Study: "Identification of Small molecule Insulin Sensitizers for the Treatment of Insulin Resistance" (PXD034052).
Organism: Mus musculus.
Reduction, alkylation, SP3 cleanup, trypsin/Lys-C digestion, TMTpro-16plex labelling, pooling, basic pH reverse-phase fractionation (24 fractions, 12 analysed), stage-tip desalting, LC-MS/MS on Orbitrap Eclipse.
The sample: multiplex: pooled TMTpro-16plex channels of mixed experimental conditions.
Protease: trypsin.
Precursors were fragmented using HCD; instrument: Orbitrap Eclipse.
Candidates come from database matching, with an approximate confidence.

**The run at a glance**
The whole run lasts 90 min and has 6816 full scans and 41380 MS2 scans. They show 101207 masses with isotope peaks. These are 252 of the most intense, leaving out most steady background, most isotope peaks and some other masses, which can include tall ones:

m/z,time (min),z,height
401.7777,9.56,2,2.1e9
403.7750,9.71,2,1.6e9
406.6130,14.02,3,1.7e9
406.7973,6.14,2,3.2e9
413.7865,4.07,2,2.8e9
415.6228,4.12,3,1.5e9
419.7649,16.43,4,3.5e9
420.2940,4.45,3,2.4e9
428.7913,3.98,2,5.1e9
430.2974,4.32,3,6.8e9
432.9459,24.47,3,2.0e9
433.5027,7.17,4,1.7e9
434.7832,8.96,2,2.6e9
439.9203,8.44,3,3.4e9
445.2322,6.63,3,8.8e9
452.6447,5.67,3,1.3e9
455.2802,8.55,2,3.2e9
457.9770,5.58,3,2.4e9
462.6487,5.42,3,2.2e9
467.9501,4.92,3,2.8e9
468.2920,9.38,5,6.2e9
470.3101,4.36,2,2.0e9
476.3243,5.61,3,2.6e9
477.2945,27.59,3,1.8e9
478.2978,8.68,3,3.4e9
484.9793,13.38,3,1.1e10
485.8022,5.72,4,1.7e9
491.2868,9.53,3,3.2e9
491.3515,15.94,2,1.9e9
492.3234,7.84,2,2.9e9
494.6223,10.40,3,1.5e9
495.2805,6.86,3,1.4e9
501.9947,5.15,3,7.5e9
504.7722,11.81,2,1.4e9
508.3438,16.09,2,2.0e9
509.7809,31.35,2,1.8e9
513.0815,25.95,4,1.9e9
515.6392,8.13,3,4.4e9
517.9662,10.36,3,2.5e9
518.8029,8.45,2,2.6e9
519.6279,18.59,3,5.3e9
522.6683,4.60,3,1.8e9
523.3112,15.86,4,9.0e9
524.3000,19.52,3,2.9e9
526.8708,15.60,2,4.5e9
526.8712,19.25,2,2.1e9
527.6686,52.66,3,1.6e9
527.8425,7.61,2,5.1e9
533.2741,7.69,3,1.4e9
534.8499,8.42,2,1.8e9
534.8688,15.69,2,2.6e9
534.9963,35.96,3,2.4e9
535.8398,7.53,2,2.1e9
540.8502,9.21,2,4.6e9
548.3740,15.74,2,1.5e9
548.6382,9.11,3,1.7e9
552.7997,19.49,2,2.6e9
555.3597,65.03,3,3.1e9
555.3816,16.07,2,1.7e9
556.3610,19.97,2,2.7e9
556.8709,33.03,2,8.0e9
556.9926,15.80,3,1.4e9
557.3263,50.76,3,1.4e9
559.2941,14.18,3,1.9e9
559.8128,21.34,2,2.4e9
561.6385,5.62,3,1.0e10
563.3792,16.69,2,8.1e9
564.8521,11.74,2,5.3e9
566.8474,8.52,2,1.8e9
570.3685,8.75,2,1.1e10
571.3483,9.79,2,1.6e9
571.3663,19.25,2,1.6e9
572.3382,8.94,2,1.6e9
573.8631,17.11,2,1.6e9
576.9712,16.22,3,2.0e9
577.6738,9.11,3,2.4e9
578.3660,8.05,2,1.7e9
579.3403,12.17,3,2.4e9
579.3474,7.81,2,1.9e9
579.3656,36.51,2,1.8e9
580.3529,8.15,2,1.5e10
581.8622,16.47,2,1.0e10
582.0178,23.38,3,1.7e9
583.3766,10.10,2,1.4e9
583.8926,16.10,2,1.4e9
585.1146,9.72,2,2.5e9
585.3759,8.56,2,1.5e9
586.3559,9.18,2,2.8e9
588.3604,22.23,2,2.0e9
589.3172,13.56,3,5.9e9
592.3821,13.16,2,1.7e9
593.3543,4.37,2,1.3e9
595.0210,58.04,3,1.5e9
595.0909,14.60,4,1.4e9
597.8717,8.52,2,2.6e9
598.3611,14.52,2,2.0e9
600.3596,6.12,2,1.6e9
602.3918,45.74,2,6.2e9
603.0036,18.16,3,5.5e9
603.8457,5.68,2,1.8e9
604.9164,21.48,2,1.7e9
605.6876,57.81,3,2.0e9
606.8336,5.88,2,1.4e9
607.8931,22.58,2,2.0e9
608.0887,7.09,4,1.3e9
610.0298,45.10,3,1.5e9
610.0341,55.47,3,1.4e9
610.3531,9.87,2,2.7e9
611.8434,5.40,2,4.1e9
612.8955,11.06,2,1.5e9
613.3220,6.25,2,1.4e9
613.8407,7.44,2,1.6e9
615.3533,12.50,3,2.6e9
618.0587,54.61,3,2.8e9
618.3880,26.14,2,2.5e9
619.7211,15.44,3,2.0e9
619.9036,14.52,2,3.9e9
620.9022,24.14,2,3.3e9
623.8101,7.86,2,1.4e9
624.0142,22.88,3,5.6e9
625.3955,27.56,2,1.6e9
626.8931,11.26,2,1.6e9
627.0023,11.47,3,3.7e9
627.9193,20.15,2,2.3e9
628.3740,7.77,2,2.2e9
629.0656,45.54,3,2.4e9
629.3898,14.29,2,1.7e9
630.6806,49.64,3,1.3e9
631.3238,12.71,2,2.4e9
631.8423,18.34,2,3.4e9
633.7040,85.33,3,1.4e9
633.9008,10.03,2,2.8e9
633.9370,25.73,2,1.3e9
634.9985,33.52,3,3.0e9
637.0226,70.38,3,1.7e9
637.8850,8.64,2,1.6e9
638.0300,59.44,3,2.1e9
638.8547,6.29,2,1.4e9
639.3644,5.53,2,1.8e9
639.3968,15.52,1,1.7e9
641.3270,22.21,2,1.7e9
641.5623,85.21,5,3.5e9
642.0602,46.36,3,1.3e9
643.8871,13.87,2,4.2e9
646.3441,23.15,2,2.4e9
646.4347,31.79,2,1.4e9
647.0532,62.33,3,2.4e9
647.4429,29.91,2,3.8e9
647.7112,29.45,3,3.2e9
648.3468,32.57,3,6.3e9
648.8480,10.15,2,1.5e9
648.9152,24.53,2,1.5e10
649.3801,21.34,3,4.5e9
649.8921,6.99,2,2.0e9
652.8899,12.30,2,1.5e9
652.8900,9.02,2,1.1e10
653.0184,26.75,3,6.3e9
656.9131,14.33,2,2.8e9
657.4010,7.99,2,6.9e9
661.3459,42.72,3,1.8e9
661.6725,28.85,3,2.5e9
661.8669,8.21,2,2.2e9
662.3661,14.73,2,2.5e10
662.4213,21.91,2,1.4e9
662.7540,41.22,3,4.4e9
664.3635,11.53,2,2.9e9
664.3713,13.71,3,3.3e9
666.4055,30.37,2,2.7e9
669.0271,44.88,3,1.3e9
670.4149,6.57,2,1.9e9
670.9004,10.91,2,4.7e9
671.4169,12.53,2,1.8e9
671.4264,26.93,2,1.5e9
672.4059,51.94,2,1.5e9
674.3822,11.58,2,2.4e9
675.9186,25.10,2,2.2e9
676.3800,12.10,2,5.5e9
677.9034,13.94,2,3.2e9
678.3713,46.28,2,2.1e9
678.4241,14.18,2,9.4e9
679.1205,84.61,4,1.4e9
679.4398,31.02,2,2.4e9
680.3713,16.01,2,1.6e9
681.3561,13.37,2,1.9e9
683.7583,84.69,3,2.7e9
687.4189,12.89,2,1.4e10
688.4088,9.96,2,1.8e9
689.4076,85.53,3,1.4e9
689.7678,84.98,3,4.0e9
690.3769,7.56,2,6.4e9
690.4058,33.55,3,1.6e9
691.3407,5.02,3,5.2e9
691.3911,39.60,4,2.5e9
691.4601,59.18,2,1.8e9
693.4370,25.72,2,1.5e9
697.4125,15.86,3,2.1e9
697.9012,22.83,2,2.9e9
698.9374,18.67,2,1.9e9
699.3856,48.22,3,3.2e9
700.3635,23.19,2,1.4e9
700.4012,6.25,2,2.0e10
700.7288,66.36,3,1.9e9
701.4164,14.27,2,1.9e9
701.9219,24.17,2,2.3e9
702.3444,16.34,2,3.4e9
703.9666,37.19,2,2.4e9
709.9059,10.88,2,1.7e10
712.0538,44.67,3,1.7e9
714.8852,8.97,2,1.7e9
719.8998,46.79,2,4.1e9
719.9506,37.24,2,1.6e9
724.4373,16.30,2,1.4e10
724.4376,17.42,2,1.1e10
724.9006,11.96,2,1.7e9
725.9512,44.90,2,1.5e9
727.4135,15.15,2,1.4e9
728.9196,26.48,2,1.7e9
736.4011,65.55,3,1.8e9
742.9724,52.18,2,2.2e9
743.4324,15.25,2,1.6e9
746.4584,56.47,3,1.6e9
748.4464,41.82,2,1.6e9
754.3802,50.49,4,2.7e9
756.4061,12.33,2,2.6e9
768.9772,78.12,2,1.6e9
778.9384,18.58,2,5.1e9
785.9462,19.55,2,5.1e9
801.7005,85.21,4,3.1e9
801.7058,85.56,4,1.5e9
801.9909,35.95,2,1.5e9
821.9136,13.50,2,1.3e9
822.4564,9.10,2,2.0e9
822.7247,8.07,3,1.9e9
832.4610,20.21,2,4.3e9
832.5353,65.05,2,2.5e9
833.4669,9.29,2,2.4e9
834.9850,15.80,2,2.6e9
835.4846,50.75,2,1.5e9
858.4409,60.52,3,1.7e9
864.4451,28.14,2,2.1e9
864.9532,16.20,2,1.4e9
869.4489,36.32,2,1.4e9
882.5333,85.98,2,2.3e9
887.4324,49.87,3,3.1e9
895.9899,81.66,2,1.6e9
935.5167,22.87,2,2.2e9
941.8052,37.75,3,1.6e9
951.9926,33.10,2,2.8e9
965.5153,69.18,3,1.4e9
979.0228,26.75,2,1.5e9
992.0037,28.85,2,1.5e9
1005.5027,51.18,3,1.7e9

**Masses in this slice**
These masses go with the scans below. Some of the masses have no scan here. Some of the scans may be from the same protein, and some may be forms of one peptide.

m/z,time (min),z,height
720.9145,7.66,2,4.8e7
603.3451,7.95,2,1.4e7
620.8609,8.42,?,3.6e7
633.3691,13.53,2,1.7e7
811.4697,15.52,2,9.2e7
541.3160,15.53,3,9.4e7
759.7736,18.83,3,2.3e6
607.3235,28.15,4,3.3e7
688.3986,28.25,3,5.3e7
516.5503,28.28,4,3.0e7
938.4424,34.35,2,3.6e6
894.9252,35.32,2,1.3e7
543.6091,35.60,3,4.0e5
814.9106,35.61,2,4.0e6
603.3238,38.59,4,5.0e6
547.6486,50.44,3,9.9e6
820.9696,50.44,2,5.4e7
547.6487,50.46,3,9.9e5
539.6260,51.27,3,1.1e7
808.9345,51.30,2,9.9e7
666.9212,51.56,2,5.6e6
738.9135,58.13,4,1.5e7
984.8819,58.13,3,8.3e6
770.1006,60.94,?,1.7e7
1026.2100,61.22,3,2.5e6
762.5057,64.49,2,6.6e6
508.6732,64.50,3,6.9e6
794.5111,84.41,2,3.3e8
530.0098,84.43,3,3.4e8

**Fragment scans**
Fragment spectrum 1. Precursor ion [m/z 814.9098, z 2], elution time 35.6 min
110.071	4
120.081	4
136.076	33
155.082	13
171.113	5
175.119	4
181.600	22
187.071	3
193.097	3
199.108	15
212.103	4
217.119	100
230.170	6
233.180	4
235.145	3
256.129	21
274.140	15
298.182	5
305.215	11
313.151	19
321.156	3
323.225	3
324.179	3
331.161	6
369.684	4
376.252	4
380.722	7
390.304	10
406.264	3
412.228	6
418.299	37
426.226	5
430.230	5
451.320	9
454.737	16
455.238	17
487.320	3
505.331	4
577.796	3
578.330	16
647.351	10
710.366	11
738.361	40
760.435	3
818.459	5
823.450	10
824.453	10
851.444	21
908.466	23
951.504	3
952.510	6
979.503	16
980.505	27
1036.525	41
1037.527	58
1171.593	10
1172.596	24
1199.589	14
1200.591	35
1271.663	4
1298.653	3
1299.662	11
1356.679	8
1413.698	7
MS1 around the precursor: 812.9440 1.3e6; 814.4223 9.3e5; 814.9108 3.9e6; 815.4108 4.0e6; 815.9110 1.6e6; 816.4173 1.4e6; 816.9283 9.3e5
First choice: [TMTpro]-IC[Carbamidomethyl]C[Carbamidomethyl]IGAGYVGGPT 0.99
Identified fragments:
| m/z | ion |
|---|---|
| 136.076 | imm(Y) |
| 155.082 | internal GP |
| 171.113 | internal IG |
| 199.108 | y2-18 |
| 212.103 | internal GGP |
| 217.119 | y2 |
| 256.129 | y3-18 |
| 274.140 | y3 |
| 305.215 | intact tag |
| 313.151 | y4-18 |
| 331.161 | y4 |
| 390.304 | a1 |
| 418.299 | b1 |
| 430.230 | y5 |
| 578.330 | b2 |
| 710.366 | a3 |
| 738.361 | b3 |
| 823.450 | a4 |
| 824.453 | a4 iso1 |
| 851.444 | b4 |
| 908.466 | b5 |
| 951.504 | a6 |
| 979.503 | b6 |
| 1036.525 | b7 |
| 1171.593 | a8 |
| 1199.589 | b8 |
| 1298.653 | b9 |

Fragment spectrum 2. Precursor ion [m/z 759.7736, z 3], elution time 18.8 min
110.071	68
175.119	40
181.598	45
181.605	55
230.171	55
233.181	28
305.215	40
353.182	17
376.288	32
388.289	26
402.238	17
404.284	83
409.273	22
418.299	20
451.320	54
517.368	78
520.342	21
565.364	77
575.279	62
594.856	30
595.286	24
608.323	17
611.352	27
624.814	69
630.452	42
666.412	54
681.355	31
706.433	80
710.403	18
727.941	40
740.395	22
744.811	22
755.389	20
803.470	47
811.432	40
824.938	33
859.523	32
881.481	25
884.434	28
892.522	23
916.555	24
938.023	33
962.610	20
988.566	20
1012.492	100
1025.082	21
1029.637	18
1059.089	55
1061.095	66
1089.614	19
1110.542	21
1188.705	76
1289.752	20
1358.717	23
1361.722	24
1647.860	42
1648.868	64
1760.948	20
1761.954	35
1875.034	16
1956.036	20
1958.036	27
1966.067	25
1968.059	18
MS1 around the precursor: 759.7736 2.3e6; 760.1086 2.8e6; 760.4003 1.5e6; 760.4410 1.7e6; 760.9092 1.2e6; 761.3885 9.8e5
First choice: [TMTpro]-VLIGGDETPEGQK[TMTpro]AVR 0.99
Identified fragments:
| m/z | ion |
|---|---|
| 175.119 | y1 |
| 305.215 | intact tag |
| 376.288 | a1 |
| 404.284 | b1 |
| 517.368 | b2 |
| 594.856 | y8^2 |
| 630.452 | b3 |
| 859.523 | b6 |
| 962.610 | y6 |
| 988.566 | b7 |
| 1089.614 | b8 |
| 1188.705 | y8 |
| 1289.752 | y9 |
| 1647.860 | y13 |
| 1648.868 | y13 iso1 |
| 1760.948 | y14 |
| 1761.954 | y14 iso1 |

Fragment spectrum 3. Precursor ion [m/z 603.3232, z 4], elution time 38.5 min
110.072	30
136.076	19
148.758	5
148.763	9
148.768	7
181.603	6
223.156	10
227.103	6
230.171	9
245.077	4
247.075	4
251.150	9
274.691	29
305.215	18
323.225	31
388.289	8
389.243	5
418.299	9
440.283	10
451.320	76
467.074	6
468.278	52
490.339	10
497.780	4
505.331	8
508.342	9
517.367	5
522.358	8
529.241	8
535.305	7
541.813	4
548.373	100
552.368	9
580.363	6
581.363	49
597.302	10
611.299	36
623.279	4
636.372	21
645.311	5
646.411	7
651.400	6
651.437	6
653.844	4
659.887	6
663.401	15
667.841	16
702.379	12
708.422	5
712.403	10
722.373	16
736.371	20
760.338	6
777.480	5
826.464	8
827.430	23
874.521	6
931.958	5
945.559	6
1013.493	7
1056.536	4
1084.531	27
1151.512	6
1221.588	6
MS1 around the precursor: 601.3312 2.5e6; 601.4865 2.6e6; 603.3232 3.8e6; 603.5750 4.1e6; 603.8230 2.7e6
First choice: [TMTpro]-YLMDEGAHLHIYDPK[TMTpro] 0.99
Identified fragments:
| m/z | ion |
|---|---|
| 110.072 | imm(H) |
| 136.076 | imm(Y) |
| 223.156 | internal HL-28 |
| 245.077 | internal DE |
| 247.075 | internal MD |
| 251.150 | internal HL |
| 274.691 | y2^2 |
| 305.215 | intact tag |
| 440.283 | a1 |
| 451.320 | y1 |
| 468.278 | b1 |
| 529.241 | internal HIYD |
| 548.373 | y2 |
| 581.363 | b2 |
| 611.299 | b8^2 |
| 663.401 | y3 |
| 667.841 | b9^2 |
| 712.403 | b3 |
| 736.371 | b10^2 |
| 826.464 | y4 |
| 827.430 | b4 |
| 931.958 | b13^2 |
| 1013.493 | b6 |
| 1056.536 | a7 |
| 1084.531 | b7 |
| 1221.588 | b8 |

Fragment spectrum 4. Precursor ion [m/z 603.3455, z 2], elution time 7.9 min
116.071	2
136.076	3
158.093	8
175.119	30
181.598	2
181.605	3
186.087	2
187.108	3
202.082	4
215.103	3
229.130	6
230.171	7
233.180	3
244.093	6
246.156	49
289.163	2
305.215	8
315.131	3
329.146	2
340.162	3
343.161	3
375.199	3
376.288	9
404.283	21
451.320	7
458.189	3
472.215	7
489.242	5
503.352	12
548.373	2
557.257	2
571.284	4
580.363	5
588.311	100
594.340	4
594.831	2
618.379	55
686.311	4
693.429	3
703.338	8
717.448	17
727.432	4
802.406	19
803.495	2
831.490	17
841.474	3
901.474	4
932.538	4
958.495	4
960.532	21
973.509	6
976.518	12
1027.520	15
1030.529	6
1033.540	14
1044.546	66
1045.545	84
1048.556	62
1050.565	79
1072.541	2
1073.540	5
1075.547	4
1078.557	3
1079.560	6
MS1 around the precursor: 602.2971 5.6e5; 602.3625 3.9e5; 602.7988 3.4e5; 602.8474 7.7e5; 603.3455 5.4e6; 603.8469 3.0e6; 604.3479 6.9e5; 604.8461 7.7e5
First choice: [TMTpro]-VVDVNEAR 0.99
Identified fragments:
| m/z | ion |
|---|---|
| 158.093 | y1-17 |
| 175.119 | y1 |
| 187.108 | internal VD-28 |
| 215.103 | internal VD |
| 229.130 | y2-17 |
| 244.093 | internal NE |
| 246.156 | y2 |
| 305.215 | intact tag |
| 315.131 | internal NEA |
| 329.146 | internal DVN |
| 343.161 | internal VNE |
| 375.199 | y3 |
| 376.288 | a1 |
| 404.283 | b1 |
| 458.189 | internal DVNE |
| 472.215 | y4-17 |
| 489.242 | y4 |
| 503.352 | b2 |
| 571.284 | y5-17 |
| 588.311 | y5 |
| 594.340 | prec-18^2 |
| 594.831 | prec-17^2 |
| 618.379 | b3 |
| 686.311 | y6-17 |
| 703.338 | y6 |
| 717.448 | b4 |
| 802.406 | y7 |
| 803.495 | a5 |
| 831.490 | b5 |
| 932.538 | a6 |
| 960.532 | b6 |

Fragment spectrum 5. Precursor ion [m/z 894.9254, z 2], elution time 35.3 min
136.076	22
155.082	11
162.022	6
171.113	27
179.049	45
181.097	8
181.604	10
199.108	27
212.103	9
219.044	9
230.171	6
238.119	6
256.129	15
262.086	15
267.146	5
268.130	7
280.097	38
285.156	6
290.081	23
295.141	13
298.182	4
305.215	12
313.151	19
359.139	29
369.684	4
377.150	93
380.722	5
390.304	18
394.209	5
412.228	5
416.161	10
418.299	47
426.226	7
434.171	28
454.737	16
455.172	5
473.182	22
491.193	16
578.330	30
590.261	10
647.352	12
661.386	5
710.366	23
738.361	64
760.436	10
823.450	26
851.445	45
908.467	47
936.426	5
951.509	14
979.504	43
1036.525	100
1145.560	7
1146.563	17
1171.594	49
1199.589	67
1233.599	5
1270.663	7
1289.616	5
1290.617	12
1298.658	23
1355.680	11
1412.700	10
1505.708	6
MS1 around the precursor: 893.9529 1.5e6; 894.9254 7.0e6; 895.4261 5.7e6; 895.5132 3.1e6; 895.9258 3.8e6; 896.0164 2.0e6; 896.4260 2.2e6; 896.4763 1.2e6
Relative to scan 1, the neutral mass is about 160.03 Da heavier. The peaks in common include scan 1's b2, b3, b4, b5, b6, b7, b8 and b9. Shifted by that mass: that scan's y2 to 377.150 (y3 here), y3 to 434.171 (y4 here), y4 to 491.193 (y5 here), y5 to 590.261 (y6 here).
First choice: [TMTpro]-IC[Carbamidomethyl]C[Carbamidomethyl]IGAGYVGGPTC[Carbamidomethyl] 0.99
Identified fragments:
| m/z | ion |
|---|---|
| 136.076 | imm(Y) |
| 155.082 | internal GP |
| 171.113 | internal IG |
| 179.049 | y1 |
| 181.097 | internal PT-18 |
| 199.108 | internal PT |
| 212.103 | internal GGP |
| 238.119 | internal GPT-18 |
| 256.129 | internal GPT |
| 262.086 | y2-18 |
| 280.097 | y2 |
| 305.215 | intact tag |
| 313.151 | internal GGPT |
| 359.139 | y3-18 |
| 377.150 | y3 |
| 390.304 | a1 |
| 416.161 | y4-18 |
| 418.299 | b1 |
| 434.171 | y4 |
| 473.182 | y5-18 |
| 491.193 | y5 |
| 578.330 | b2 |
| 590.261 | y6 |
| 710.366 | a3 |
| 738.361 | b3 |
| 823.450 | a4 |
| 851.445 | b4 |
| 908.467 | b5 |
| 951.509 | a6 |
| 979.504 | b6 |
| 1036.525 | b7 |
| 1171.594 | a8 |
| 1199.589 | b8 |
| 1270.663 | a9 |
| 1298.658 | b9 |
| 1355.680 | b10 |
| 1412.700 | b11 |

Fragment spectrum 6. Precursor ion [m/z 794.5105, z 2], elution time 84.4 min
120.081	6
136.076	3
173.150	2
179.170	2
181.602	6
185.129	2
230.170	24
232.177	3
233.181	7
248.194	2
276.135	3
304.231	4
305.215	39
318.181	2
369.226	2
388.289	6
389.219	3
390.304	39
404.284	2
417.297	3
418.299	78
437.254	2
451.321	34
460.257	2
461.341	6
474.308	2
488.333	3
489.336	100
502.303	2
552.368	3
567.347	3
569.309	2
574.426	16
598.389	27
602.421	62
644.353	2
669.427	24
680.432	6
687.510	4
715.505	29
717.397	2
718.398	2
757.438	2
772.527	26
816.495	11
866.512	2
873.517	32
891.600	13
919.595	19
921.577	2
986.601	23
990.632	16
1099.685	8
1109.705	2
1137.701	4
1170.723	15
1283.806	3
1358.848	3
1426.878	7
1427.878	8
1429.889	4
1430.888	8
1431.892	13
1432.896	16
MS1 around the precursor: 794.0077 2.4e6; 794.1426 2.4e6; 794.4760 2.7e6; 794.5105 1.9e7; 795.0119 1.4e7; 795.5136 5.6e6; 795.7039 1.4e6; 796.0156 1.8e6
First choice: [TMTpro]-IAILGFAFK[TMTpro] 0.99
Identified fragments:
| m/z | ion |
|---|---|
| 120.081 | imm(F) |
| 185.129 | internal AI |
| 276.135 | internal GFA |
| 305.215 | intact tag |
| 318.181 | internal LGF |
| 389.219 | internal LGFA |
| 390.304 | a1 |
| 418.299 | b1 |
| 451.321 | y1 |
| 461.341 | a2 |
| 489.336 | b2 |
| 574.426 | a3 |
| 598.389 | y2 |
| 602.421 | b3 |
| 669.427 | y3 |
| 687.510 | a4 |
| 715.505 | b4 |
| 772.527 | b5 |
| 816.495 | y4 |
| 873.517 | y5 |
| 891.600 | a6 |
| 919.595 | b6 |
| 986.601 | y6 |
| 990.632 | b7 |
| 1099.685 | y7 |
| 1109.705 | a8 |
| 1137.701 | b8 |
| 1170.723 | y8 |

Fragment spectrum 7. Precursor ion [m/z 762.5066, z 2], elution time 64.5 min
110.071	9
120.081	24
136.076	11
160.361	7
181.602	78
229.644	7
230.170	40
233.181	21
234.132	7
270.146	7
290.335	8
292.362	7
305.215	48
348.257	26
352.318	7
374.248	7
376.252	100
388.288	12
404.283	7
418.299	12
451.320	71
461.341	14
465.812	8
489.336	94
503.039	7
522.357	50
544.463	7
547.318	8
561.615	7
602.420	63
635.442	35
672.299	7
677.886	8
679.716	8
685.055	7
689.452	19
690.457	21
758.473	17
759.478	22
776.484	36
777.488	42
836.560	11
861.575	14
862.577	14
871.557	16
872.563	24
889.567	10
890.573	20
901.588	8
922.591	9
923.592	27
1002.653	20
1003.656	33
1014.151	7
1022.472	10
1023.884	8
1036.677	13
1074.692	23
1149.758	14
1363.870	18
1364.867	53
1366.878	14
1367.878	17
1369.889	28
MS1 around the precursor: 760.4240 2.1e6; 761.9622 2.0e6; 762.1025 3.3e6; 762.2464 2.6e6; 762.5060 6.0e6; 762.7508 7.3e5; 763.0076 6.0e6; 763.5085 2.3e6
First choice: [TMTpro]-ALLSSILAK[TMTpro] 0.99
Identified fragments:
| m/z | ion |
|---|---|
| 305.215 | intact tag |
| 348.257 | a1 |
| 376.252 | b1 |
| 451.320 | y1 |
| 461.341 | a2 |
| 489.336 | b2 |
| 522.357 | y2 |
| 602.420 | b3 |
| 635.442 | y3 |
| 689.452 | b4 |
| 758.473 | b5-18 |
| 776.484 | b5 |
| 861.575 | a6 |
| 862.577 | a6 iso1 |
| 871.557 | b6-18 |
| 889.567 | b6 |
| 922.591 | y6 |
| 1002.653 | b7 |

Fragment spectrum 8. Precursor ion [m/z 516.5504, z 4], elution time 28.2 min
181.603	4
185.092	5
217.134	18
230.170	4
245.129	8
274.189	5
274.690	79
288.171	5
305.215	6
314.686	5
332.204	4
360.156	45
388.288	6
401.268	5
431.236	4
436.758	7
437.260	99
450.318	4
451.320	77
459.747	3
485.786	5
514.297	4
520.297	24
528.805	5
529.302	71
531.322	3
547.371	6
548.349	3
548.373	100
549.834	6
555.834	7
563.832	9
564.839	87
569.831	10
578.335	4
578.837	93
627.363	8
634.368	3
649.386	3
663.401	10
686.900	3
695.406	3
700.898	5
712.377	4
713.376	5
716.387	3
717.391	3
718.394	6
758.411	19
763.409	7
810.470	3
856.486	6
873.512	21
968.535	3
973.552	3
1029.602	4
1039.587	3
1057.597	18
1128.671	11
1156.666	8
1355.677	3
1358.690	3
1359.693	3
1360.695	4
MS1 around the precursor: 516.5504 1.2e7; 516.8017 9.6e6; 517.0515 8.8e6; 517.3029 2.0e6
First choice: [TMTpro]-SRPIDPSVPFDPK[TMTpro] 0.99
Identified fragments:
| m/z | ion |
|---|---|
| 185.092 | internal PS |
| 217.134 | internal PF-28 |
| 245.129 | internal PF |
| 274.690 | y2^2 |
| 305.215 | intact tag |
| 332.204 | y3^2 |
| 360.156 | internal PFD |
| 437.260 | b5^2 |
| 451.320 | y1 |
| 485.786 | b6^2 |
| 520.297 | b7-18^2 |
| 529.302 | b7^2 |
| 531.322 | b2-17 |
| 548.349 | b2 |
| 548.373 | y2 |
| 569.831 | b8-18^2 |
| 578.837 | b8^2 |
| 627.363 | b9^2 |
| 663.401 | y3 |
| 700.898 | b10^2 |
| 758.411 | b11^2 |
| 810.470 | y4 |
| 856.486 | b5-17 |
| 873.512 | b5 |
| 1029.602 | a7 |
| 1039.587 | b7-18 |
| 1057.597 | b7 |
| 1128.671 | a8 |
| 1156.666 | b8 |

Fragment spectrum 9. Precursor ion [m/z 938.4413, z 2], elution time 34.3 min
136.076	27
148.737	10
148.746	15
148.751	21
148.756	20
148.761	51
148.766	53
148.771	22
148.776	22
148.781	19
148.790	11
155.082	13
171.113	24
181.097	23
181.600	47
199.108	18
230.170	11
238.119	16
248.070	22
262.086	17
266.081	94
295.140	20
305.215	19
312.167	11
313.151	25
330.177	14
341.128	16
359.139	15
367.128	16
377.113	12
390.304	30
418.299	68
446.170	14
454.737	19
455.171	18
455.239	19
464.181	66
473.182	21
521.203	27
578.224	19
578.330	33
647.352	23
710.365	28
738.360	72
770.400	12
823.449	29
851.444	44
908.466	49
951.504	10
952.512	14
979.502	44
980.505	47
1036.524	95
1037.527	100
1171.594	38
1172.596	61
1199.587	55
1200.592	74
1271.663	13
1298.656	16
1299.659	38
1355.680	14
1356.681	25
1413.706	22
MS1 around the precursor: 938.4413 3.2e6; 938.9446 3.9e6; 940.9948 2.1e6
Compared with scan 5, this peptide measures about 87.03 Da heavier. Shared peaks include that scan's b3, b4, b5, b6, b7, b8, b9 and b10. Moved by the same mass: that scan's y1 to 266.081 (y2 here), y2 to 367.128 (y3 here), y3 to 464.181 (y4 here), y4 to 521.203 (y5 here), y5 to 578.224 (y6 here).
First choice: [TMTpro]-IC[Carbamidomethyl]C[Carbamidomethyl]IGAGYVGGPTC[Carbamidomethyl]S 0.99
Identified fragments:
| m/z | ion |
|---|---|
| 136.076 | imm(Y) |
| 155.082 | internal GP |
| 171.113 | internal IG |
| 181.097 | internal PT-18 |
| 199.108 | internal PT |
| 248.070 | y2-18 |
| 262.086 | internal TC[Carbamidomethyl] |
| 266.081 | y2 |
| 305.215 | intact tag |
| 313.151 | internal GGPT |
| 341.128 | internal PTC[Carbamidomethyl]-18 |
| 359.139 | internal PTC[Carbamidomethyl] |
| 367.128 | y3 |
| 390.304 | a1 |
| 418.299 | b1 |
| 446.170 | y4-18 |
| 464.181 | y4 |
| 521.203 | y5 |
| 578.224 | y6 |
| 578.330 | b2 |
| 710.365 | a3 |
| 738.360 | b3 |
| 823.449 | a4 |
| 851.444 | b4 |
| 908.466 | b5 |
| 951.504 | a6 |
| 979.502 | b6 |
| 980.505 | b6 iso1 |
| 1036.524 | b7 |
| 1037.527 | b7 iso1 |
| 1171.594 | a8 |
| 1199.587 | b8 |
| 1200.592 | b8 iso1 |
| 1298.656 | b9 |
| 1355.680 | b10 |

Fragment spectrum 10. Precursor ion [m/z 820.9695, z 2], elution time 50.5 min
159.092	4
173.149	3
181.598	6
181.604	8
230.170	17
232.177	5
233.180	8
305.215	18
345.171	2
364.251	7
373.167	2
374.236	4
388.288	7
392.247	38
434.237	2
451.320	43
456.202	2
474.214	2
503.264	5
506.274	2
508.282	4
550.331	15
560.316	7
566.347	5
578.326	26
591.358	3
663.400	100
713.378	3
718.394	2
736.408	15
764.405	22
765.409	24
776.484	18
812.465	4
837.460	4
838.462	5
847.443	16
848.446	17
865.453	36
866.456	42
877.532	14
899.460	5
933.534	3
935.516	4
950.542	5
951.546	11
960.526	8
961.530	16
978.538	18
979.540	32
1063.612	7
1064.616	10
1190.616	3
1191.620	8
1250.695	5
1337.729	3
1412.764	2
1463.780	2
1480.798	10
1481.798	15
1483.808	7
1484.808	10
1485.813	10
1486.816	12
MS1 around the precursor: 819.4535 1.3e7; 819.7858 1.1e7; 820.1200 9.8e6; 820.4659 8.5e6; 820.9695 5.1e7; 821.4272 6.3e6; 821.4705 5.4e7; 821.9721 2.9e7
First choice: [TMTpro]-SWWTLPDK[TMTpro] 0.99
Identified fragments:
| m/z | ion |
|---|---|
| 159.092 | imm(W) |
| 305.215 | intact tag |
| 345.171 | internal WW-28 |
| 364.251 | a1 |
| 373.167 | internal WW |
| 392.247 | b1 |
| 451.320 | y1 |
| 456.202 | internal WWT-18 |
| 474.214 | internal WWT |
| 550.331 | a2 |
| 560.316 | b2-18 |
| 566.347 | y2 |
| 578.326 | b2 |
| 663.400 | y3 |
| 736.408 | a3 |
| 764.405 | b3 |
| 776.484 | y4 |
| 837.460 | a4 |
| 847.443 | b4-18 |
| 848.446 | b4-18 iso1 |
| 865.453 | b4 |
| 877.532 | y5 |
| 950.542 | a5 |
| 960.526 | b5-18 |
| 978.538 | b5 |
| 1063.612 | y6 |
| 1190.616 | b7 |

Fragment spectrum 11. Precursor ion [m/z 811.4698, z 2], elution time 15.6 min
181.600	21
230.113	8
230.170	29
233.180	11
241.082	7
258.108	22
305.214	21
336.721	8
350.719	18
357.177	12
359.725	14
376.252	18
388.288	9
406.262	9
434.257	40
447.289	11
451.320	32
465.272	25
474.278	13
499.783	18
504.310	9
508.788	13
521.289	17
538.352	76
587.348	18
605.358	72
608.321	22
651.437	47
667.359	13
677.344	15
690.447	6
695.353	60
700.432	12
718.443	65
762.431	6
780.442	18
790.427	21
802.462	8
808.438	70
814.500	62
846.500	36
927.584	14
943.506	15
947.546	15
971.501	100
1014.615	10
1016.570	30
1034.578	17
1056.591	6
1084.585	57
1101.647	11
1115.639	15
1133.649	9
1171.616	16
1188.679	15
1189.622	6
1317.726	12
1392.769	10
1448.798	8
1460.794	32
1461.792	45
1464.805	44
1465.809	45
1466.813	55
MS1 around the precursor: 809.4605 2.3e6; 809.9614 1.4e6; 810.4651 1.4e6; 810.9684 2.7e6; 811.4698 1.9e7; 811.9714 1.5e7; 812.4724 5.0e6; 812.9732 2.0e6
First choice: [TMTpro]-ESSSIYISK[TMTpro] 0.99
Identified fragments:
| m/z | ion |
|---|---|
| 305.214 | intact tag |
| 406.262 | a1 |
| 434.257 | b1 |
| 451.320 | y1 |
| 521.289 | b2 |
| 538.352 | y2 |
| 608.321 | b3 |
| 651.437 | y3 |
| 667.359 | a4 |
| 677.344 | b4-18 |
| 695.353 | b4 |
| 780.442 | a5 |
| 790.427 | b5-18 |
| 802.462 | prec-18^2 |
| 808.438 | b5 |
| 814.500 | y4 |
| 927.584 | y5 |
| 943.506 | a6 |
| 971.501 | b6 |
| 1014.615 | y6 |
| 1056.591 | a7 |
| 1084.585 | b7 |
| 1101.647 | y7 |
| 1171.616 | b8 |
| 1188.679 | y8 |

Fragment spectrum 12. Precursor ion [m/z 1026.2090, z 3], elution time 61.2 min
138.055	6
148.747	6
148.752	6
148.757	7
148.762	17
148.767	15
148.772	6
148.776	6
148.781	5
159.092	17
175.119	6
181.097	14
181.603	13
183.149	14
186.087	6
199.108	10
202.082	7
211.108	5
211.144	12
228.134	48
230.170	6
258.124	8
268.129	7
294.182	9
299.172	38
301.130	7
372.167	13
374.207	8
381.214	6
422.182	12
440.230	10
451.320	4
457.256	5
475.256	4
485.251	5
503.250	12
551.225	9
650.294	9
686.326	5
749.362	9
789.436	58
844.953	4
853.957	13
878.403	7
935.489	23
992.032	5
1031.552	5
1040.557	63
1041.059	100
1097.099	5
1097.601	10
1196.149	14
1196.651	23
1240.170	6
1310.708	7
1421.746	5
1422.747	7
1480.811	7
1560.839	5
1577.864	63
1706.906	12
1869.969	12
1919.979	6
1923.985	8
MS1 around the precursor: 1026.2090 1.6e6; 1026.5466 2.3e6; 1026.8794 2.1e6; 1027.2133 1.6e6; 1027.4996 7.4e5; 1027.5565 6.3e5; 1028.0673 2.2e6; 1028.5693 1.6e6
First choice: INAWNSPTLPIYEPGLK[TMTpro]EVVESC[Carbamidomethyl]R 0.99
Identified fragments:
| m/z | ion |
|---|---|
| 159.092 | imm(W) |
| 175.119 | y1 |
| 181.097 | internal PT-18 |
| 183.149 | internal LP-28 |
| 186.087 | internal NA |
| 199.108 | internal PT |
| 202.082 | internal NS |
| 211.108 | b2-17 |
| 211.144 | internal LP |
| 228.134 | b2 |
| 258.124 | internal AW |
| 299.172 | b3 |
| 301.130 | internal WN |
| 372.167 | internal NAW |
| 374.207 | internal PIY |
| 422.182 | y3 |
| 457.256 | a4 |
| 485.251 | b4 |
| 503.250 | internal PIYE |
| 551.225 | y4 |
| 650.294 | y5 |
| 686.326 | b6 |
| 749.362 | y6 |
| 789.436 | y11^2 |
| 844.953 | y12-18^2 |
| 853.957 | y12^2 |
| 878.403 | y7 |
| 935.489 | y13^2 |
| 992.032 | y14^2 |
| 1031.552 | y15-18^2 |
| 1040.557 | y15^2 |
| 1041.059 | y15^2 iso1 |
| 1097.099 | y16^2 |
| 1097.601 | y16^2 iso1 |
| 1196.149 | y18^2 |
| 1196.651 | y18^2 iso1 |
| 1310.708 | y8 |
| 1480.811 | y10 |
| 1560.839 | y11-17 |
| 1577.864 | y11 |
| 1706.906 | y12 |
| 1869.969 | y13 |

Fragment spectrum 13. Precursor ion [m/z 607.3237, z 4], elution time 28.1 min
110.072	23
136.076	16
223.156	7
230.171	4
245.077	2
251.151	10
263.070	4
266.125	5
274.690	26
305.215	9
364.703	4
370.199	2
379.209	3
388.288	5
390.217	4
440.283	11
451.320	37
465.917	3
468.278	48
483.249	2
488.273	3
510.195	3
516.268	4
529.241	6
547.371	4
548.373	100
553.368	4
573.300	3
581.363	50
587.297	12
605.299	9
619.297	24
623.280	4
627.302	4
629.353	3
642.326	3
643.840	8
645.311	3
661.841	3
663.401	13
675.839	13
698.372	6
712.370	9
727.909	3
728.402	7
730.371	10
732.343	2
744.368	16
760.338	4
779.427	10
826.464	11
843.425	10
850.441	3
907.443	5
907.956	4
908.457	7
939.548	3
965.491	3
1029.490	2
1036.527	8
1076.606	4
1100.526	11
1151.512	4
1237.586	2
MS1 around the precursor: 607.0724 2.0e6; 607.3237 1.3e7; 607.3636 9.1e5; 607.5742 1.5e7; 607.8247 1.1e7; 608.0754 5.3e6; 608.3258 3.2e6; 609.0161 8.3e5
Against scan 3, this peptide measures about 16.00 Da heavier. Recurring here: that scan's b1, b2, y1, y2, y2^2, y3 and y4. Moved by the same mass: scan 3's b3 to 728.402, b4 to 843.425, b6 to 1029.490, b7 to 1100.526, b8 to 1237.586.
First choice: [TMTpro]-YLM[Oxidation]DEGAHLHIYDPK[TMTpro] 0.99
Identified fragments:
| m/z | ion |
|---|---|
| 110.072 | imm(H) |
| 136.076 | imm(Y) |
| 223.156 | internal HL-28 |
| 245.077 | internal DE |
| 251.151 | internal HL |
| 263.070 | internal M[Oxidation]D |
| 266.125 | internal GAH |
| 274.690 | y2^2 |
| 305.215 | intact tag |
| 379.209 | internal GAHL |
| 440.283 | a1 |
| 451.320 | y1 |
| 468.278 | b1 |
| 529.241 | internal HIYD |
| 548.373 | y2 |
| 553.368 | a2 |
| 581.363 | b2 |
| 619.297 | b8^2 |
| 663.401 | y3 |
| 675.839 | b9^2 |
| 727.909 | y10^2 |
| 728.402 | b3 |
| 744.368 | b10^2 |
| 779.427 | b4-64 |
| 826.464 | y4 |
| 843.425 | b4 |
| 939.548 | y5 |
| 965.491 | b6-64 |
| 1029.490 | b6 |
| 1036.527 | b7-64 |
| 1076.606 | y6 |
| 1100.526 | b7 |
| 1237.586 | b8 |

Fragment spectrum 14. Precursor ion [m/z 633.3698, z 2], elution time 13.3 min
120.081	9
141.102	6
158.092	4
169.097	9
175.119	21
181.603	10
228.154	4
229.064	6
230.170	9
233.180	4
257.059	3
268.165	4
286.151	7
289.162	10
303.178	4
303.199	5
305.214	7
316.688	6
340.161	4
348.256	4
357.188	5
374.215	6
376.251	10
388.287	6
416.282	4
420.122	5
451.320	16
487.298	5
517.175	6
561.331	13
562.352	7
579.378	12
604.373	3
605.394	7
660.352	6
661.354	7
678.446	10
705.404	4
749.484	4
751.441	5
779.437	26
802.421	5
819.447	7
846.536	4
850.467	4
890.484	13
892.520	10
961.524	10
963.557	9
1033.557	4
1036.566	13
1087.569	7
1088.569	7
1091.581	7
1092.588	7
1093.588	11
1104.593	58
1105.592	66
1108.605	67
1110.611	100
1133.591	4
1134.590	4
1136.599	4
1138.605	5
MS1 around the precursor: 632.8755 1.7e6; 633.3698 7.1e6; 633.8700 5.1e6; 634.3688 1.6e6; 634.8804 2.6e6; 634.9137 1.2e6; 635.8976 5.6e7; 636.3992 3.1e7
First choice: [TMTpro]-AANAFLAQR 0.99
Identified fragments:
| m/z | ion |
|---|---|
| 120.081 | imm(F) |
| 158.092 | y1-17 |
| 175.119 | y1 |
| 286.151 | y2-17 |
| 303.178 | y2 |
| 305.214 | intact tag |
| 348.256 | a1 |
| 357.188 | y3-17 |
| 374.215 | y3 |
| 376.251 | b1 |
| 487.298 | y4 |
| 561.331 | b3 |
| 705.404 | y6 |
| 751.441 | a5 |
| 779.437 | b5 |
| 802.421 | y7-17 |
| 819.447 | y7 |
| 890.484 | y8 |
| 892.520 | b6 |
| 963.557 | b7 |

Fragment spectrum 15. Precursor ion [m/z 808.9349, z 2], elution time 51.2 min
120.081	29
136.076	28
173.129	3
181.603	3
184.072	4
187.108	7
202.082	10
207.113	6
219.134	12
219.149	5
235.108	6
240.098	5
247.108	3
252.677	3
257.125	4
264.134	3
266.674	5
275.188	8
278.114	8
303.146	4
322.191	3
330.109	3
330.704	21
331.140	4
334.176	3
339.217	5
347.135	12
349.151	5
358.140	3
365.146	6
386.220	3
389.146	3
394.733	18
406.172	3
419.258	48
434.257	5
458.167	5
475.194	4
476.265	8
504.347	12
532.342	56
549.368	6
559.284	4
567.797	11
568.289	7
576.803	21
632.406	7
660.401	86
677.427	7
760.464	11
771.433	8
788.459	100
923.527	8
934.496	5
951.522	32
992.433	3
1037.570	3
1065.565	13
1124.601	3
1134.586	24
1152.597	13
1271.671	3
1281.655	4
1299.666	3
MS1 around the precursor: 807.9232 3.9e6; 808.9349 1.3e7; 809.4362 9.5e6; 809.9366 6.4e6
First choice: [TMTpro]-NIQQYNSFVSL 0.99
Identified fragments:
| m/z | ion |
|---|---|
| 120.081 | imm(F) |
| 136.076 | imm(Y) |
| 184.072 | internal NS-18 |
| 187.108 | internal VS |
| 202.082 | internal NS |
| 207.113 | internal SF-28 |
| 219.134 | y2 |
| 235.108 | internal SF |
| 257.125 | internal QQ |
| 278.114 | internal YN |
| 331.140 | internal NSF-18 |
| 334.176 | internal SFV |
| 347.135 | internal YNS-18 |
| 349.151 | internal NSF |
| 365.146 | internal YNS |
| 406.172 | internal QYN |
| 419.258 | b1 |
| 504.347 | a2 |
| 532.342 | b2 |
| 632.406 | a3 |
| 660.401 | b3 |
| 760.464 | a4 |
| 771.433 | b4-17 |
| 788.459 | b4 |
| 923.527 | a5 |
| 934.496 | b5-17 |
| 951.522 | b5 |
| 1037.570 | a6 |
| 1065.565 | b6 |
| 1124.601 | a7 |
| 1134.586 | b7-18 |
| 1152.597 | b7 |
| 1271.671 | a8 |
| 1281.655 | b8-18 |
| 1299.666 | b8 |

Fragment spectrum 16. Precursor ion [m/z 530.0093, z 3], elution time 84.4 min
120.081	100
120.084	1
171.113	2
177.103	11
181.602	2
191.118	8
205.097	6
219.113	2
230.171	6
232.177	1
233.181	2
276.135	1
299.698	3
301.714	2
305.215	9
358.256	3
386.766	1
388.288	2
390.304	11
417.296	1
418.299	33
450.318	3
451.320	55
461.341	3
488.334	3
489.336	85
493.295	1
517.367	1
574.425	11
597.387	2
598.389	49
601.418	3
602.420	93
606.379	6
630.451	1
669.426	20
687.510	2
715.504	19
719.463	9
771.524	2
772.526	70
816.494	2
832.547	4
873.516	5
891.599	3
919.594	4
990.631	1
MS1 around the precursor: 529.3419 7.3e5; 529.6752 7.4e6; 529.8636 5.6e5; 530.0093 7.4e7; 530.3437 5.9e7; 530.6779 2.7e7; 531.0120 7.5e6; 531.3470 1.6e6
Same neutral mass as scan 6, in a different charge state and at about the same time. The peaks in common include that scan's b5, b6, b7, y1, y2, y3, y4 and y5.
First choice: [TMTpro]-IAILGFAFK[TMTpro] 0.99
Identified fragments:
| m/z | ion |
|---|---|
| 120.081 | imm(F) |
| 171.113 | internal LG |
| 177.103 | internal GF-28 |
| 191.118 | internal FA-28 |
| 205.097 | internal GF |
| 219.113 | internal FA |
| 276.135 | internal GFA |
| 299.698 | y2^2 |
| 305.215 | intact tag |
| 390.304 | a1 |
| 418.299 | b1 |
| 451.320 | y1 |
| 461.341 | a2 |
| 489.336 | b2 |
| 574.425 | a3 |
| 598.389 | y2 |
| 602.420 | b3 |
| 669.426 | y3 |
| 687.510 | a4 |
| 715.504 | b4 |
| 772.526 | b5 |
| 816.494 | y4 |
| 873.516 | y5 |
| 891.599 | a6 |
| 919.594 | b6 |
| 990.631 | b7 |

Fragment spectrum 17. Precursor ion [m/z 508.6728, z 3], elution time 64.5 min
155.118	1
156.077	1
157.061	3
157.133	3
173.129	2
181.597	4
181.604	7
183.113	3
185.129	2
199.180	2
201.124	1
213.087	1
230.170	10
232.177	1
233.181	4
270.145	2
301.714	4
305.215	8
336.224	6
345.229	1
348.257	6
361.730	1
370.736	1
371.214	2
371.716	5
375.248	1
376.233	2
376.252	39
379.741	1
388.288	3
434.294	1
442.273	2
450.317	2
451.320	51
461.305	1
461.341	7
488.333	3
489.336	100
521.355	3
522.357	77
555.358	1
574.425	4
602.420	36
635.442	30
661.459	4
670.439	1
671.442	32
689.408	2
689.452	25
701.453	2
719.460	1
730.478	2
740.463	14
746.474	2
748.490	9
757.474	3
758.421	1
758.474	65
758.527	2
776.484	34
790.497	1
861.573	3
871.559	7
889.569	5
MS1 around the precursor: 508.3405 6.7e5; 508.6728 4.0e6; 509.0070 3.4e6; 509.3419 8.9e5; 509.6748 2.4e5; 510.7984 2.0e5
The same neutral mass as scan 7, at another charge and at about the same time. Recurring here: scan 7's b2, b3, b4, b5, b6, y1, y2 and y3.
First choice: [TMTpro]-ALLSSILAK[TMTpro] 0.99
Identified fragments:
| m/z | ion |
|---|---|
| 157.133 | internal LA-28 |
| 173.129 | internal LS-28 |
| 183.113 | internal LS-18 |
| 185.129 | internal LA |
| 201.124 | internal LS |
| 305.215 | intact tag |
| 348.257 | a1 |
| 376.252 | b1 |
| 434.294 | y1-17 |
| 451.320 | y1 |
| 461.341 | a2 |
| 489.336 | b2 |
| 522.357 | y2 |
| 574.425 | a3 |
| 602.420 | b3 |
| 635.442 | y3 |
| 661.459 | a4 |
| 671.442 | b4-18 |
| 689.452 | b4 |
| 748.490 | a5 |
| 758.474 | b5-18 |
| 776.484 | b5 |
| 861.573 | a6 |
| 871.559 | b6-18 |
| 889.569 | b6 |

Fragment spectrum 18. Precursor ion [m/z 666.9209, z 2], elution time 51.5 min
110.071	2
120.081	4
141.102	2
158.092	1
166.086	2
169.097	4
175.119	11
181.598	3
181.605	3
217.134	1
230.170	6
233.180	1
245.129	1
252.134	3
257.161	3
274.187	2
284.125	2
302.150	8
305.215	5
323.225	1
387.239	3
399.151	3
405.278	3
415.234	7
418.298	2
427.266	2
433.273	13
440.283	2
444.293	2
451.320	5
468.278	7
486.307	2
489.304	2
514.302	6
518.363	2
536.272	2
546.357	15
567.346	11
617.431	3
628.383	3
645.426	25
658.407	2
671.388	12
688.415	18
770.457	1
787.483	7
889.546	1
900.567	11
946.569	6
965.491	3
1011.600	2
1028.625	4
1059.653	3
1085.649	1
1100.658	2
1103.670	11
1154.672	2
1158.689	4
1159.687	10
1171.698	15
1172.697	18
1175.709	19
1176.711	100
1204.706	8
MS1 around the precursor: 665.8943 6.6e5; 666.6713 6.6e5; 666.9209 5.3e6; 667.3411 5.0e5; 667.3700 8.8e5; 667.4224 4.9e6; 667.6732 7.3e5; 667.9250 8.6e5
First choice: [TMTpro]-QLVPFGLVR 0.99
Identified fragments:
| m/z | ion |
|---|---|
| 120.081 | imm(F) |
| 158.092 | y1-17 |
| 175.119 | y1 |
| 257.161 | y2-17 |
| 274.187 | y2 |
| 302.150 | internal PFG |
| 305.215 | intact tag |
| 405.278 | a1 |
| 415.234 | internal PFGL |
| 427.266 | y4-17 |
| 433.273 | b1 |
| 444.293 | y4 |
| 514.302 | internal PFGLV |
| 518.363 | a2 |
| 546.357 | b2 |
| 617.431 | a3 |
| 645.426 | b3 |
| 658.407 | prec-17^2 |
| 671.388 | y6-17 |
| 688.415 | y6 |
| 770.457 | y7-17 |
| 787.483 | y7 |
| 889.546 | b5 |
| 900.567 | y8 |
| 946.569 | b6 |
| 1059.653 | b7 |

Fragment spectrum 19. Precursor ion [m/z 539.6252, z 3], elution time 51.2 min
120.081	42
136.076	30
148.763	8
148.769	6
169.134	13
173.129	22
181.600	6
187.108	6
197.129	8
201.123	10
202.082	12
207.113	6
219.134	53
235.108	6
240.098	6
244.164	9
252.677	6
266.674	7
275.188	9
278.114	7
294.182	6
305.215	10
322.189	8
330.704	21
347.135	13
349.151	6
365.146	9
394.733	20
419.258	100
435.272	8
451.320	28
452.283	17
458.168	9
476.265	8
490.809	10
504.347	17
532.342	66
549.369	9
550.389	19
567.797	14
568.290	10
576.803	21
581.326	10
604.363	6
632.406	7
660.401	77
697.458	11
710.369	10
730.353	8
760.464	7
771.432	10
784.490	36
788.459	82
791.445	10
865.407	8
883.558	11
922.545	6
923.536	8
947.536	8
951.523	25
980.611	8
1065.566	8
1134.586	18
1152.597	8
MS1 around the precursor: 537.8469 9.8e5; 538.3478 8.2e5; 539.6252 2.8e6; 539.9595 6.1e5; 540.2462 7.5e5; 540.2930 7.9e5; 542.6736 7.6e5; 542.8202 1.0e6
The same neutral mass as scan 15, in a different charge state and at about the same time. The peaks in common include that scan's b1, b2, b3, b4, b5, b6, b7 and y2.
First choice: [TMTpro]-NIQQYNSFVSL 0.99
Identified fragments:
| m/z | ion |
|---|---|
| 120.081 | imm(F) |
| 136.076 | imm(Y) |
| 187.108 | internal VS |
| 201.123 | y2-18 |
| 202.082 | internal NS |
| 207.113 | internal SF-28 |
| 219.134 | y2 |
| 235.108 | internal SF |
| 278.114 | internal YN |
| 305.215 | intact tag |
| 347.135 | internal YNS-18 |
| 349.151 | internal NSF |
| 365.146 | internal YNS |
| 419.258 | b1 |
| 504.347 | a2 |
| 532.342 | b2 |
| 632.406 | a3 |
| 660.401 | b3 |
| 760.464 | a4 |
| 771.432 | b4-17 |
| 788.459 | b4 |
| 951.523 | b5 |
| 1065.566 | b6 |
| 1134.586 | b7-18 |
| 1152.597 | b7 |

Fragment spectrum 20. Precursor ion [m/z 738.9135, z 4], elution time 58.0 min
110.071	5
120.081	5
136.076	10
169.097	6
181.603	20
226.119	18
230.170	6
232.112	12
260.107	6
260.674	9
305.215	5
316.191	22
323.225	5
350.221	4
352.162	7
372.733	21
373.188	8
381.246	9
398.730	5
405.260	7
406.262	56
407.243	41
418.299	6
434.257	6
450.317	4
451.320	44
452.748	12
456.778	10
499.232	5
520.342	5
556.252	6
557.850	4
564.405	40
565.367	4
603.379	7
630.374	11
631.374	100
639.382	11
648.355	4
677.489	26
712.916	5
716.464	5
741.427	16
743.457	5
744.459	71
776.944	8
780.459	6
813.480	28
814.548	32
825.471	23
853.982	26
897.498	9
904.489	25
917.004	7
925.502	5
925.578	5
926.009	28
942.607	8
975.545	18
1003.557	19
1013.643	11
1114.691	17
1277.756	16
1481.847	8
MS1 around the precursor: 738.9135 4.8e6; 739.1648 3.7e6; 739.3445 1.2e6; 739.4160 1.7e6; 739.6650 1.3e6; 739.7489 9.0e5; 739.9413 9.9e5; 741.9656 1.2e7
First choice: [TMTpro]-TPQIC[Carbamidomethyl]VVGSGPAGFYTAQHLLK[TMTpro] 0.99
Identified fragments:
| m/z | ion |
|---|---|
| 110.071 | imm(H) |
| 120.081 | imm(F) |
| 136.076 | imm(Y) |
| 169.097 | internal PA |
| 226.119 | internal PQ |
| 232.112 | internal C[Carbamidomethyl]V-28 |
| 260.107 | internal C[Carbamidomethyl]V |
| 305.215 | intact tag |
| 373.188 | internal IC[Carbamidomethyl]V |
| 406.262 | b1 |
| 451.320 | y1 |
| 499.232 | internal PQIC[Carbamidomethyl] |
| 557.850 | y7^2 |
| 564.405 | y2 |
| 603.379 | a3 |
| 630.374 | y8-18^2 |
| 631.374 | b3 |
| 639.382 | y8^2 |
| 677.489 | y3 |
| 712.916 | y9^2 |
| 716.464 | a4 |
| 741.427 | y10^2 |
| 744.459 | b4 |
| 776.944 | y11^2 |
| 814.548 | y4 |
| 825.471 | y12^2 |
| 853.982 | y13^2 |
| 897.498 | y14^2 |
| 904.489 | b5 |
| 917.004 | y15-18^2 |
| 925.578 | y5-17 |
| 926.009 | y15^2 |
| 942.607 | y5 |
| 975.545 | y16^2 |
| 1003.557 | b6 |
| 1013.643 | y6 |
| 1114.691 | y7 |
| 1277.756 | y8 |
| 1481.847 | y10 |

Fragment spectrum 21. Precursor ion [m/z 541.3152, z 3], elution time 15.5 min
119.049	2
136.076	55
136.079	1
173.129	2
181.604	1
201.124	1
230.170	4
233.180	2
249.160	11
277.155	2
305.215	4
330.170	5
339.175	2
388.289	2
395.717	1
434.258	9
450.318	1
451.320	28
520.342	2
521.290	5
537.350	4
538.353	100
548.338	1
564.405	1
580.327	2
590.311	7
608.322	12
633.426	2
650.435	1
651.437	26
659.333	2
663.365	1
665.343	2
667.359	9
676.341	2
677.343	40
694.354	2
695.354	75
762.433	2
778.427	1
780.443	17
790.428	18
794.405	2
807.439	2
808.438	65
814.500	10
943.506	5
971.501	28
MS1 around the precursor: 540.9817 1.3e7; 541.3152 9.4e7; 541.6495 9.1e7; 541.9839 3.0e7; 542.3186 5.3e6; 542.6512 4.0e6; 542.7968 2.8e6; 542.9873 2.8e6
The same neutral mass as scan 11, in a different charge state and at about the same time. The peaks in common include scan 11's b3, b4, b5, b6, y1, y2, y3 and y4.
First choice: [TMTpro]-ESSSIYISK[TMTpro] 0.99
Identified fragments:
| m/z | ion |
|---|---|
| 136.076 | imm(Y) |
| 173.129 | internal SI-28 |
| 201.124 | internal SI |
| 249.160 | internal IY-28 |
| 277.155 | internal IY |
| 305.215 | intact tag |
| 434.258 | b1 |
| 451.320 | y1 |
| 520.342 | y2-18 |
| 521.290 | b2 |
| 538.353 | y2 |
| 580.327 | a3 |
| 590.311 | b3-18 |
| 608.322 | b3 |
| 633.426 | y3-18 |
| 651.437 | y3 |
| 667.359 | a4 |
| 677.343 | b4-18 |
| 695.354 | b4 |
| 780.443 | a5 |
| 790.428 | b5-18 |
| 808.438 | b5 |
| 814.500 | y4 |
| 943.506 | a6 |
| 971.501 | b6 |

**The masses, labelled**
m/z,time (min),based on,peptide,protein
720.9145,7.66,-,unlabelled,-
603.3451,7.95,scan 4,[TMTpro]-VVDVNEAR,Ugdh
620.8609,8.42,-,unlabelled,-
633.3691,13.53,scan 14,[TMTpro]-AANAFLAQR,Ugdh
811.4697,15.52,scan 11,[TMTpro]-ESSSIYISK[TMTpro],Ugdh
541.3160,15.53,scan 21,[TMTpro]-ESSSIYISK[TMTpro],Ugdh
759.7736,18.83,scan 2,[TMTpro]-VLIGGDETPEGQK[TMTpro]AVR,Ugdh
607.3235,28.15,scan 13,[TMTpro]-YLM[Oxidation]DEGAHLHIYDPK[TMTpro],Ugdh
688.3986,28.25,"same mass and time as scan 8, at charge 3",[TMTpro]-SRPIDPSVPFDPK[TMTpro],Fdxr
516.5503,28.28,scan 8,[TMTpro]-SRPIDPSVPFDPK[TMTpro],Fdxr
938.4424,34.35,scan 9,[TMTpro]-IC[Carbamidomethyl]C[Carbamidomethyl]IGAGYVGGPTC[Carbamidomethyl]S,Ugdh
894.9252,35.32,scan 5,[TMTpro]-IC[Carbamidomethyl]C[Carbamidomethyl]IGAGYVGGPTC[Carbamidomethyl],Ugdh
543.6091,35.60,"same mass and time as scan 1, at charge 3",[TMTpro]-IC[Carbamidomethyl]C[Carbamidomethyl]IGAGYVGGPT,Ugdh
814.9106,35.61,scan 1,[TMTpro]-IC[Carbamidomethyl]C[Carbamidomethyl]IGAGYVGGPT,Ugdh
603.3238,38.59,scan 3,[TMTpro]-YLMDEGAHLHIYDPK[TMTpro],Ugdh
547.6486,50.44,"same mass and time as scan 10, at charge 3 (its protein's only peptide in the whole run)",[TMTpro]-SWWTLPDK[TMTpro],Emp3 (rests on one peptide)
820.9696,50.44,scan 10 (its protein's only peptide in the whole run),[TMTpro]-SWWTLPDK[TMTpro],Emp3 (rests on one peptide)
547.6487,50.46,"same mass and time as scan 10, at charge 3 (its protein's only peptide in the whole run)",[TMTpro]-SWWTLPDK[TMTpro],Emp3 (rests on one peptide)
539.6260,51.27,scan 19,[TMTpro]-NIQQYNSFVSL,Prkar1a
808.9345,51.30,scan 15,[TMTpro]-NIQQYNSFVSL,Prkar1a
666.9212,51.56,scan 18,[TMTpro]-QLVPFGLVR,Fdxr
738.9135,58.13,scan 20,[TMTpro]-TPQIC[Carbamidomethyl]VVGSGPAGFYTAQHLLK[TMTpro],Fdxr
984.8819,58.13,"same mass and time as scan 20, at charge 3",[TMTpro]-TPQIC[Carbamidomethyl]VVGSGPAGFYTAQHLLK[TMTpro],Fdxr
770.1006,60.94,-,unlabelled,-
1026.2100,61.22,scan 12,INAWNSPTLPIYEPGLK[TMTpro]EVVESC[Carbamidomethyl]R,Ugdh
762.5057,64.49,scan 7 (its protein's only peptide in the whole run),[TMTpro]-ALLSSILAK[TMTpro],Lamtor1 (rests on one peptide)
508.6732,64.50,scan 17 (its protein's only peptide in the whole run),[TMTpro]-ALLSSILAK[TMTpro],Lamtor1 (rests on one peptide)
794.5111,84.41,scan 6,[TMTpro]-IAILGFAFK[TMTpro],Ugdh
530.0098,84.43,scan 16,[TMTpro]-IAILGFAFK[TMTpro],Ugdh

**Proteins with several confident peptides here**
- Scans 1, 2, 3, 4, 5, 6, 9, 11, 12, 13, 14, 16 and 21: 10 peptides of UDP-glucose 6-dehydrogenase (Ugdh, O70475). These scans cover residues 7-21, 34-65, 178-193, 222-230, 331-339 and 347-370 of its 493 residues.
- Scans 8, 18 and 20: 3 peptides of NADPH:adrenodoxin oxidoreductase, mitochondrial (Fdxr, Q61578). These scans cover residues 40-61, 74-82 and 367-379 of its 494 residues.